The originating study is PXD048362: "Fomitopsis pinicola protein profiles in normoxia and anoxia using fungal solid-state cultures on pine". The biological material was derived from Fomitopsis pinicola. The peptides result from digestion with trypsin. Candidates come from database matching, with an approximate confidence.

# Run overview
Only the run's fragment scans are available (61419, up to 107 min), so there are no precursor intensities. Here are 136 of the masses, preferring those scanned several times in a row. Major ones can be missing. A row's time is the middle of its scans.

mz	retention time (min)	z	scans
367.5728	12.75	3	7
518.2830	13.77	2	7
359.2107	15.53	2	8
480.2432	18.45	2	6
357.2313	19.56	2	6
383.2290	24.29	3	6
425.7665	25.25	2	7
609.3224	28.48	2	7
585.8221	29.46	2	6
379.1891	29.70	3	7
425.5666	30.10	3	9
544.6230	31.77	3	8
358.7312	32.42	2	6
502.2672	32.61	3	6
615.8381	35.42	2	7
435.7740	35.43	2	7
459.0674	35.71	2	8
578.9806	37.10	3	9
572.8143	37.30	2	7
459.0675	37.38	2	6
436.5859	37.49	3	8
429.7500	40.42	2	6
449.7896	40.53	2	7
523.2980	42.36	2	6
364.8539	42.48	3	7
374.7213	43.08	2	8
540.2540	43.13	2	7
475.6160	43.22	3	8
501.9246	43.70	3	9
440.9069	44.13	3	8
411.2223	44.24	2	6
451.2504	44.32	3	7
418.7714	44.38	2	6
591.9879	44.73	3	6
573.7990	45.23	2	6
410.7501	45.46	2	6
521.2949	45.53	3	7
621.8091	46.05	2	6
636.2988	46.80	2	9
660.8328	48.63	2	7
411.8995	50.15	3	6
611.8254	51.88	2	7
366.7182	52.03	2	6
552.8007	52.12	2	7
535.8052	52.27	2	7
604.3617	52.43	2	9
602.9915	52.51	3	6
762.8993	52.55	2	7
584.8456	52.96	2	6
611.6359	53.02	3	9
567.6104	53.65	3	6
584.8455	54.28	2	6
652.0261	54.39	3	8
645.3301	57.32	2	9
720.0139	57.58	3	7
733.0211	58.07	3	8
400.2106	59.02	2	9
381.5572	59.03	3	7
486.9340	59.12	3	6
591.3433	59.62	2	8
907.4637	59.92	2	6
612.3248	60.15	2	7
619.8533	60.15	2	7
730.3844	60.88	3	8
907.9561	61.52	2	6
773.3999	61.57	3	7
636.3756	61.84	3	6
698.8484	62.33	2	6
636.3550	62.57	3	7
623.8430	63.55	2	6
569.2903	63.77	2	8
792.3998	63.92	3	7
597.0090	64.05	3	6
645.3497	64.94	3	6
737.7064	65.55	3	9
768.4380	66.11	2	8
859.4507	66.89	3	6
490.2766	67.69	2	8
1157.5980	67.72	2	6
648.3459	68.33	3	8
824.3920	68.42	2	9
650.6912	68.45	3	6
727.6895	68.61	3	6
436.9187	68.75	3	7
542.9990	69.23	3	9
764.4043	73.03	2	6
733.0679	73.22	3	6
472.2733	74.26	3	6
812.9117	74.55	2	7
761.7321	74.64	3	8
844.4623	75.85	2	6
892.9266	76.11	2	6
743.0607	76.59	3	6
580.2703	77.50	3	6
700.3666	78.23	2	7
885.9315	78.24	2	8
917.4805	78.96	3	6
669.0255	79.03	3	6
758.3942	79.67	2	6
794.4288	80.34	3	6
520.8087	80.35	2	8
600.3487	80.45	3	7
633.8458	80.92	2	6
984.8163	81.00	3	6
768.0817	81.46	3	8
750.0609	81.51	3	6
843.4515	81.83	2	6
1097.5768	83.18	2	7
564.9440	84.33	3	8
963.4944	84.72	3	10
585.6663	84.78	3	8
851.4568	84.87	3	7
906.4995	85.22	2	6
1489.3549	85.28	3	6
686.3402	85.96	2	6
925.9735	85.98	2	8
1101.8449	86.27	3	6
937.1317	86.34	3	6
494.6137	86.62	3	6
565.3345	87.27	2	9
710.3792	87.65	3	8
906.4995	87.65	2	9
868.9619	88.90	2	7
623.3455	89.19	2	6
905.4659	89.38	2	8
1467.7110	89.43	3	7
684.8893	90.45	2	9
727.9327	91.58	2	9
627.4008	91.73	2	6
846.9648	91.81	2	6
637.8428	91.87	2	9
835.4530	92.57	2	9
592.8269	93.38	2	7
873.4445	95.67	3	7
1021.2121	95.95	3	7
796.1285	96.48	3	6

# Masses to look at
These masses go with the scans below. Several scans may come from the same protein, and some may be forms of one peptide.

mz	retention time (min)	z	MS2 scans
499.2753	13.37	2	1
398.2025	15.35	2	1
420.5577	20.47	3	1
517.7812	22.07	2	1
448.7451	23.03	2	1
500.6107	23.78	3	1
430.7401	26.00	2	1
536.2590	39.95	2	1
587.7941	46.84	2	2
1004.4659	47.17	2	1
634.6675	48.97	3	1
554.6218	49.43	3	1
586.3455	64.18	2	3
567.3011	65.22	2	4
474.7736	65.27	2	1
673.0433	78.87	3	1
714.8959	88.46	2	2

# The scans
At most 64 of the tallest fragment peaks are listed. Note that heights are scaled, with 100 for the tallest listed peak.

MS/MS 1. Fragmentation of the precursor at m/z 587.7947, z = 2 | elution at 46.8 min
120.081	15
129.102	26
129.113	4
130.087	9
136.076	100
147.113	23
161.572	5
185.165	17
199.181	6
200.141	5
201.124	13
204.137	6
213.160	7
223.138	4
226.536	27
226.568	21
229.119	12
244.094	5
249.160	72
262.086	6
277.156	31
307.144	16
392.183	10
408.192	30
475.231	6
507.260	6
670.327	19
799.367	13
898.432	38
Assignments: y1-H2O at 129.102 | y1-NH3 at 130.087 | imm. Y at 136.076 | y1 at 147.113 | internal IV-CO at 185.165 | internal VT at 201.124 | internal IV at 213.160 | internal VE at 229.119 | a2 at 249.160 | internal TC(cam) at 262.086 | b2 at 277.156 | y2 at 307.144 | internal VEY at 392.183 | y3 at 408.192 | y4 at 507.260 | y5 at 670.327 | y6 at 799.367 | y7 at 898.432
Match: YIVEYVTC(cam)K
Reliability: 0.99
Source protein: Translation initiation factor IF2/IF5 domain-containing protein (FOMPIDRAFT_1022555, S8FPQ8, Fomitopsis schrenkii)

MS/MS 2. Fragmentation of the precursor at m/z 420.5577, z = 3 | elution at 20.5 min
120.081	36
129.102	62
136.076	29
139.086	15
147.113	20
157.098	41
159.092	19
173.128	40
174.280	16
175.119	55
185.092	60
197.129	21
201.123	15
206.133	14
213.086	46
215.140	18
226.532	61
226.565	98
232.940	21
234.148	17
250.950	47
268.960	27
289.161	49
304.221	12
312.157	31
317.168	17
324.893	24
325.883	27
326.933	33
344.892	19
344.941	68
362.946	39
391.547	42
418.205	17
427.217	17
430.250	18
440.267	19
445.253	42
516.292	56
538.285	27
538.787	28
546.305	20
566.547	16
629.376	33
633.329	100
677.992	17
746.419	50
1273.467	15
Assignments: a2 at 157.098 | y1 at 175.119 | b2 at 185.092 | y2 at 289.161 | y5++ at 317.168 | y10+++ at 391.547 | y3 at 418.205 | internal PDTL at 427.217 | y7++ at 430.250 | y9++ at 538.285 | y9++ M+1 at 538.787 | y4 at 546.305 | y5 at 633.329 | y6 at 746.419
Match: SPDTLLSKENR
Reliability: 0.99
Source protein: Translation initiation factor IF2/IF5 domain-containing protein (FOMPIDRAFT_1022555, S8FPQ8, Fomitopsis schrenkii)

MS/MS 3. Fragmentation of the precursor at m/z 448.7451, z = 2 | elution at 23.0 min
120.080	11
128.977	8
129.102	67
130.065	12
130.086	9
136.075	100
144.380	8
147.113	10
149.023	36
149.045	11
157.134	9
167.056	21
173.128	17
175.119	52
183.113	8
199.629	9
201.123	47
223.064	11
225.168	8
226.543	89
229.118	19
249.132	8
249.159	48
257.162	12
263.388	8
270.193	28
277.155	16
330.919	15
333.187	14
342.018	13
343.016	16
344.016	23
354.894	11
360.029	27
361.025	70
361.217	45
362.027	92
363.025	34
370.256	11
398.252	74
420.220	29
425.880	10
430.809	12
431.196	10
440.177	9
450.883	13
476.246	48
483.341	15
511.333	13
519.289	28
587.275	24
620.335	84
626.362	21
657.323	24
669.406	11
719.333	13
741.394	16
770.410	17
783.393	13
Assignments: imm. Y at 136.075 | y1 at 175.119 | a2 at 249.159 | b2 at 277.155 | y3 at 333.187 | y4 at 420.220 | y5 at 519.289 | y6 at 620.335 | y7 at 783.393
Match: LYTVSTGR
Reliability: 0.99
Source protein: DNA-directed RNA polymerase subunit beta (FOMPIDRAFT_100215, S8EE63, Fomitopsis schrenkii)
Likely also present: RLQLDDQDSVR, 3+, precursor 448.90. Ions: b2 at 270.193 | y3 at 361.217 | b3 at 398.252 | y4 at 476.246 | b4 at 511.333 | b5 at 626.362 | y6 at 719.333 | b6 at 741.394

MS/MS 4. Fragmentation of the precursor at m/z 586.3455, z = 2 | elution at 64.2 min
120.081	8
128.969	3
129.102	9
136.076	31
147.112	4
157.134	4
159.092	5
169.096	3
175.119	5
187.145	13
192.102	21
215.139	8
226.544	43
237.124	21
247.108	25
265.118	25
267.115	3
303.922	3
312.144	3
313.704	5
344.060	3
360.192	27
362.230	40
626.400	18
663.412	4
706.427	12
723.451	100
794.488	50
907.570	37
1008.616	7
Assignments: imm. Y at 136.076 | internal AP at 169.096 | y1 at 175.119 | internal TI-CO at 187.145 | internal TI at 215.139 | a2 at 237.124 | b2-H2O at 247.108 | b2 at 265.118 | y5++ at 313.704 | b3-H2O at 360.192 | y6++ at 362.230 | y5 at 626.400 | y6-NH3 at 706.427 | y6 at 723.451 | y7 at 794.488 | y8 at 907.570 | y9 at 1008.616
Match: YTIAPPQILR
Reliability: 0.99
Source protein: Translation initiation factor IF2/IF5 domain-containing protein (FOMPIDRAFT_1022555, S8FPQ8, Fomitopsis schrenkii)

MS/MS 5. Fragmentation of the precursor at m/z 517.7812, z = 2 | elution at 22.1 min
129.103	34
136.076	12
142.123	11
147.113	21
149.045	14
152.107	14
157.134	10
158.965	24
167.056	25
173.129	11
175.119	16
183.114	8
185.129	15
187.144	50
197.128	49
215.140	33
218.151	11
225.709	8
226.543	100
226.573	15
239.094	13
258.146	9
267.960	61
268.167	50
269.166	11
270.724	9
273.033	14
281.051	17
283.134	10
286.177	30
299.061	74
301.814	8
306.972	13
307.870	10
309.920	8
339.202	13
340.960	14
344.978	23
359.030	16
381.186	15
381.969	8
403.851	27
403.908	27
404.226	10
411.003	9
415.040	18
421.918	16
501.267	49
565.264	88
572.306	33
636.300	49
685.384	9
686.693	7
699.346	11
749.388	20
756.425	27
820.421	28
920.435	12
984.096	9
Assignments: y1-H2O at 129.103 | y1 at 147.113 | a2 at 187.144 | b2-H2O at 197.128 | b2 at 215.140 | b3-H2O at 268.167 | b3 at 286.177 | y5 at 636.300 | y6 at 749.388 | y7 at 820.421
Match: TLAIELC(cam)SK
Reliability: 0.95
Source protein: Uncharacterized protein (FOMPIDRAFT_1060458, S8FFR4, Fomitopsis schrenkii)

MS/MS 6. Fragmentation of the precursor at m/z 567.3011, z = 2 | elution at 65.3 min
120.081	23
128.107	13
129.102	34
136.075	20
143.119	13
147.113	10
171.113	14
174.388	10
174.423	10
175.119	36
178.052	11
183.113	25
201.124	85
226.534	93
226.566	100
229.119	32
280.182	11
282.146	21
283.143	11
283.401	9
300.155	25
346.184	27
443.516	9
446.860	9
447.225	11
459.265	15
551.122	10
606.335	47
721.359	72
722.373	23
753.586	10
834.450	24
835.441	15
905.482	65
Assignments: imm. F at 120.081 | internal VA-CO at 143.119 | internal VA at 171.113 | y1 at 175.119 | a2 at 201.124 | b2 at 229.119 | b3-H2O at 282.146 | b3 at 300.155 | y3 at 346.184 | internal ALDF at 447.225 | y4 at 459.265 | y5 at 606.335 | y6 at 721.359 | y7 at 834.450 | y8 at 905.482
Match: EVALDFIGNR
Reliability: 0.99
Source protein: DNA-directed RNA polymerase subunit beta (FOMPIDRAFT_100215, S8EE63, Fomitopsis schrenkii)

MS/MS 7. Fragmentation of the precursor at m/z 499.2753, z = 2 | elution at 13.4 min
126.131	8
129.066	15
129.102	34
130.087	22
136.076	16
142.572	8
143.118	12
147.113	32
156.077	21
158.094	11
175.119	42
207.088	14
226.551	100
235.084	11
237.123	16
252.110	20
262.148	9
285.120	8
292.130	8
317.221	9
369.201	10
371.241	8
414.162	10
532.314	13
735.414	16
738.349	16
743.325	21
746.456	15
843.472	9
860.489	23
Assignments: y1-H2O at 129.102 | y1-NH3 at 130.087 | y1 at 147.113 | b2-NH3 at 235.084 | b2 at 252.110 | y3 at 317.221 | y5 at 532.314 | b7 at 738.349 | y7 at 746.456 | y8-NH3 at 843.472 | y8 at 860.489
Match: HNTITNGLK
Reliability: 0.99
Source protein: DNA-directed RNA polymerase subunit beta (FOMPIDRAFT_100215, S8EE63, Fomitopsis schrenkii)

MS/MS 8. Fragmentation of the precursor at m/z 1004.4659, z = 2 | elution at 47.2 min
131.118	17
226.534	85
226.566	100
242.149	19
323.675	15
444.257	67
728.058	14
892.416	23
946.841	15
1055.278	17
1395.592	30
Assignments: b2 at 242.149 | y4 at 444.257 | y8 at 892.416 | y13 at 1395.592
Match: LQSQGVDTTADGEFDPATR
Reliability: 0.60
Lower-ranked matches: something unlisted (confidence 0.40)
Source protein: DNA-directed RNA polymerase subunit beta (FOMPIDRAFT_100215, S8EE63, Fomitopsis schrenkii), if the peptide is right

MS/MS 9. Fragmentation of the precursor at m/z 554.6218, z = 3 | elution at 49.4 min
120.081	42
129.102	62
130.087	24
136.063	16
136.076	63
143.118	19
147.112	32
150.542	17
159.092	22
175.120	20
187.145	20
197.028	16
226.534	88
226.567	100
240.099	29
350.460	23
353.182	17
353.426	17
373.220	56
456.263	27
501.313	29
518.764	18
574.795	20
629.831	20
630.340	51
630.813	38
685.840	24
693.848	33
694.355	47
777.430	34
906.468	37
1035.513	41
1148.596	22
Assignments: imm. F at 120.081 | y1 at 175.120 | y3 at 373.220 | y4 at 501.313 | y9++ at 574.795 | y10-H2O++ at 629.831 | b12++ at 693.848 | y11-NH3++ at 694.355 | y6 at 777.430 | y7 at 906.468 | y8 at 1035.513 | y9 at 1148.596
Match: SGIQQLEEFEKPTR
Reliability: 0.99
Source protein: DNA-directed RNA polymerase subunit beta (FOMPIDRAFT_100215, S8EE63, Fomitopsis schrenkii)

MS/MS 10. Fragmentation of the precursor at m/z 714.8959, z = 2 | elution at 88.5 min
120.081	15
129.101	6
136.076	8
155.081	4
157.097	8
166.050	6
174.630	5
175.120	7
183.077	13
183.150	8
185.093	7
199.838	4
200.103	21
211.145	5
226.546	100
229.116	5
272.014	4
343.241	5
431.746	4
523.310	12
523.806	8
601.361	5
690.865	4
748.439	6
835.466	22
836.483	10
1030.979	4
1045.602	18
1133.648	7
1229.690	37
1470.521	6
Assignments: imm. F at 120.081 | internal PS-CO at 157.097 | y1 at 175.120 | b2-NH3 at 183.077 | internal PI-CO at 183.150 | internal PS at 185.093 | b2 at 200.103 | internal PI at 211.145 | y9++ at 523.310 | y5 at 601.361 | y6 at 748.439 | y7 at 835.466 | y9 at 1045.602 | y11 at 1229.690
Match: AQPSPISFLAEIR
Reliability: 0.99
Source protein: DNA-directed RNA polymerase subunit beta (FOMPIDRAFT_100215, S8EE63, Fomitopsis schrenkii)

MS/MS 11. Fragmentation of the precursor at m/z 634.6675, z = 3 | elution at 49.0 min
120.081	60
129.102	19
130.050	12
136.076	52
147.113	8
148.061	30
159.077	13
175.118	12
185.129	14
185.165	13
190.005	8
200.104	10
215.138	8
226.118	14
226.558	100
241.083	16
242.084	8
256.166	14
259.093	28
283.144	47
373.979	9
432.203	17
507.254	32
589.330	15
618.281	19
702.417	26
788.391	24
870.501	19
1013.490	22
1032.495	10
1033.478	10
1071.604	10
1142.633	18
Assignments: imm. F at 120.081 | y1-H2O at 129.102 | imm. Y at 136.076 | y1 at 147.113 | a2 at 283.144 | y6 at 589.330 | y7 at 702.417 | y9 at 870.501 | b9 at 1032.495 | y12 at 1142.633
Match: FYAQLHASNPALLNSAGK
Reliability: 0.90
Source protein: Translation initiation factor IF2/IF5 domain-containing protein (FOMPIDRAFT_1022555, S8FPQ8, Fomitopsis schrenkii)

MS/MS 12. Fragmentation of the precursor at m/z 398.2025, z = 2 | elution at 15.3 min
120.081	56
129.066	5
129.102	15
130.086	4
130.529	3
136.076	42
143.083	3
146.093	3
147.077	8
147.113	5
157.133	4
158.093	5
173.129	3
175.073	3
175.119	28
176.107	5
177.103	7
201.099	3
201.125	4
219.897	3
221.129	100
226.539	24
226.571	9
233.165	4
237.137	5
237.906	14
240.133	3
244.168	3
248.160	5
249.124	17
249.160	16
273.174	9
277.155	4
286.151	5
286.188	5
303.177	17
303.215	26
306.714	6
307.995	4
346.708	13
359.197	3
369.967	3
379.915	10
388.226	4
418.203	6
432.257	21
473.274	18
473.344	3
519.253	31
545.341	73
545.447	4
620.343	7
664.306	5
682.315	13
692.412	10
Assignments: imm. Y at 136.076 | y1-NH3 at 158.093 | y1 at 175.119 | a2 at 249.160 | b2 at 277.155 | y3-NH3 at 286.151 | y3 at 303.177 | y4 at 418.203 | y5 at 519.253 | y6-H2O at 664.306 | y6 at 682.315
Match: LYTDAGR
Reliability: 0.98
Source protein: DNA-directed RNA polymerase subunit beta (FOMPIDRAFT_100215, S8EE63, Fomitopsis schrenkii)

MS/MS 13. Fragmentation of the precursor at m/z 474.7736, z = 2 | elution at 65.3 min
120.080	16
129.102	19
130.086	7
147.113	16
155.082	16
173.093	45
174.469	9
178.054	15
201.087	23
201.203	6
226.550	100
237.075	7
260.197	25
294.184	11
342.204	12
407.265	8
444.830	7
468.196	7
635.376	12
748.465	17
Assignments: imm. F at 120.080 | y1-H2O at 129.102 | y1-NH3 at 130.086 | y1 at 147.113 | a2 at 173.093 | b2 at 201.087 | y2 at 260.197 | internal ELV at 342.204 | y3 at 407.265 | y6 at 748.465
Match: EAELVFLK
Reliability: 0.98
Source protein: Proline-specific peptidase (DAEQUDRAFT_751254, A0A165PUM0, Daedalea quercina)

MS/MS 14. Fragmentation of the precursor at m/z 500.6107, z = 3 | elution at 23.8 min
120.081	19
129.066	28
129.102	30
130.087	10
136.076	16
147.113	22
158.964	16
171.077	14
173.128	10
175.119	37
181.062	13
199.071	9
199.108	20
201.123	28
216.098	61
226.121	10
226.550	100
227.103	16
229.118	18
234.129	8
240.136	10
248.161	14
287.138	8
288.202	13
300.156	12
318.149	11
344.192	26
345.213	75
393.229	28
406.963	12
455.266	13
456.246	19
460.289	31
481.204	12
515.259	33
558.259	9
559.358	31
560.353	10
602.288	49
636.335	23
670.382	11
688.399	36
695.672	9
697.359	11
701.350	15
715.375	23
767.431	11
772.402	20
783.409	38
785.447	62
Assignments: y1 at 175.119 | y7++ at 393.229 | y4 at 460.289 | b4 at 515.259 | y5 at 559.358 | y6 at 688.399 | b6-H2O at 697.359 | b6 at 715.375 | y7 at 785.447
Match: RKDDISPEVSVVR
Reliability: 0.98
Source protein: DNA-directed RNA polymerase subunit beta (FOMPIDRAFT_100215, S8EE63, Fomitopsis schrenkii)

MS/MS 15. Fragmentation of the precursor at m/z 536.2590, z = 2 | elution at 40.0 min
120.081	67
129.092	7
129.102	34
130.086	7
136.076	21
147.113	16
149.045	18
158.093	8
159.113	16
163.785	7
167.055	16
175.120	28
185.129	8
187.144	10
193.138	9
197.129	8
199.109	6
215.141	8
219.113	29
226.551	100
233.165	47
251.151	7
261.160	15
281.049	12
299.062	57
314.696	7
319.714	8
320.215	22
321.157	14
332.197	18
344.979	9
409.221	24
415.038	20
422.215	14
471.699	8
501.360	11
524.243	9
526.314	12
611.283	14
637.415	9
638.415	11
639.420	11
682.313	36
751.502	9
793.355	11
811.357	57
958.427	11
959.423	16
Assignments: imm. F at 120.081 | imm. Y at 136.076 | y1-NH3 at 158.093 | y1 at 175.120 | a2 at 233.165 | b2 at 261.160 | y2-NH3 at 321.157 | y3 at 409.221 | y4 at 524.243 | y5 at 611.283 | y6 at 682.313 | y7-H2O at 793.355 | y7 at 811.357 | y8 at 958.427
Match: LFEASDAYR
Reliability: 0.99
Source protein: DNA-directed RNA polymerase subunit beta (FOMPIDRAFT_100215, S8EE63, Fomitopsis schrenkii)

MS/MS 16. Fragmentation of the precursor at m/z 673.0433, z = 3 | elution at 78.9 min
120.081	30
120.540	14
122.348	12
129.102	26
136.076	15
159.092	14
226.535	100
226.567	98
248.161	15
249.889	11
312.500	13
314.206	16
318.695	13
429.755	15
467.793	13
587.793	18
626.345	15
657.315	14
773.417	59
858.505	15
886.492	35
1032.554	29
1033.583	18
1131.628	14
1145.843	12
Assignments: imm. F at 120.081 | y1-H2O at 129.102 | y2 at 248.161 | internal SLL at 314.206 | b5 at 626.345 | b6 at 773.417 | a7 at 858.505 | b7 at 886.492 | y9 at 1032.554 | y10 at 1131.628
Match: VC(cam)RPLFIVDDQSLLLTK
Reliability: 0.90
Source protein: DNA-directed RNA polymerase subunit beta (FOMPIDRAFT_100215, S8EE63, Fomitopsis schrenkii)

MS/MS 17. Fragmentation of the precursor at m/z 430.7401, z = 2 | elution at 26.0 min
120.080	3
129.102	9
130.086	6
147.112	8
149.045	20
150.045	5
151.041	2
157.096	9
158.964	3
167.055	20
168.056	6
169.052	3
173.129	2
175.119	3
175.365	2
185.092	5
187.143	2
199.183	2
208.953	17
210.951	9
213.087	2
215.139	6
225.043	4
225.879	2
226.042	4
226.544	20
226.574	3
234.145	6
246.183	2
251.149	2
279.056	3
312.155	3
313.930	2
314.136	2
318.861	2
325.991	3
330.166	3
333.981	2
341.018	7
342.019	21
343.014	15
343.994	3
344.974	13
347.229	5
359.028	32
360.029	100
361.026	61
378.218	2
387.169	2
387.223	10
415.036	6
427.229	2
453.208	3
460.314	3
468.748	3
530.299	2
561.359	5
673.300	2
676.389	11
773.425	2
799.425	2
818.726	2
Relative to scan 2, this peptide measures about 399.19 Da lighter. Shared peaks include that scan's b2. Shifted by that mass: that scan's y5 to 234.145 (y2 here), y6 to 347.229 (y3 here).
Assignments: y1-H2O at 129.102 | y1-NH3 at 130.086 | y1 at 147.112 | a2 at 157.096 | b2 at 185.092 | y2 at 234.145 | y3 at 347.229 | y7-H2O++ at 378.218 | y7++ at 387.223 | y4 at 460.314 | y5 at 561.359 | y6 at 676.389
Match: SPDTLLSK
Reliability: 0.90
Source protein: Translation initiation factor IF2/IF5 domain-containing protein (FOMPIDRAFT_1022555, S8FPQ8, Fomitopsis schrenkii)

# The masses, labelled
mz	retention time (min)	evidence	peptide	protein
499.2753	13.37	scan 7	HNTITNGLK	DNA-directed RNA polymerase subunit beta (S8EE63)
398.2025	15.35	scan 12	LYTDAGR	DNA-directed RNA polymerase subunit beta (S8EE63)
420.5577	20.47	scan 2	SPDTLLSKENR	Translation initiation factor IF2/IF5 domain-containing protein (S8FPQ8)
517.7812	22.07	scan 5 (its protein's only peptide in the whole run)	TLAIELC(cam)SK	Uncharacterized protein (S8FFR4) (rests on one peptide)
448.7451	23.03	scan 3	LYTVSTGR	DNA-directed RNA polymerase subunit beta (S8EE63)
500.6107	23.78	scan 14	RKDDISPEVSVVR	DNA-directed RNA polymerase subunit beta (S8EE63)
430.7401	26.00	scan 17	SPDTLLSK	Translation initiation factor IF2/IF5 domain-containing protein (S8FPQ8)
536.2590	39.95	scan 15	LFEASDAYR	DNA-directed RNA polymerase subunit beta (S8EE63)
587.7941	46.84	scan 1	YIVEYVTC(cam)K	Translation initiation factor IF2/IF5 domain-containing protein (S8FPQ8)
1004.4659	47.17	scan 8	LQSQGVDTTADGEFDPATR (uncertain)	DNA-directed RNA polymerase subunit beta (S8EE63), if the peptide is right
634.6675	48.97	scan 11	FYAQLHASNPALLNSAGK	Translation initiation factor IF2/IF5 domain-containing protein (S8FPQ8)
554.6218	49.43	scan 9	SGIQQLEEFEKPTR	DNA-directed RNA polymerase subunit beta (S8EE63)
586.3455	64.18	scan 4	YTIAPPQILR	Translation initiation factor IF2/IF5 domain-containing protein (S8FPQ8)
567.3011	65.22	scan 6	EVALDFIGNR	DNA-directed RNA polymerase subunit beta (S8EE63)
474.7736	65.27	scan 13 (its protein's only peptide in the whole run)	EAELVFLK	Proline-specific peptidase (A0A165PUM0) (rests on one peptide)
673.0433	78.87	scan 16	VC(cam)RPLFIVDDQSLLLTK	DNA-directed RNA polymerase subunit beta (S8EE63)
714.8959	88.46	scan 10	AQPSPISFLAEIR	DNA-directed RNA polymerase subunit beta (S8EE63)

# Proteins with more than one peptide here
- Scans 1, 2, 4, 11 and 17: 5 peptides of Translation initiation factor IF2/IF5 domain-containing protein (FOMPIDRAFT_1022555, S8FPQ8, Fomitopsis schrenkii). These scans cover residues 215-232, 234-243, 306-314 and 318-328 of its 363 residues.
- Scans 3, 6, 7, 9, 10, 12, 14, 15 and 16: 9 peptides of DNA-directed RNA polymerase subunit beta (FOMPIDRAFT_100215, S8EE63, Fomitopsis schrenkii). These scans cover residues 238-250, 339-348, 461-469, 615-627, 636-659, 868-881, 1153-1161 and 1217-1224 of its 1227 residues. Scan 8 may belong here too.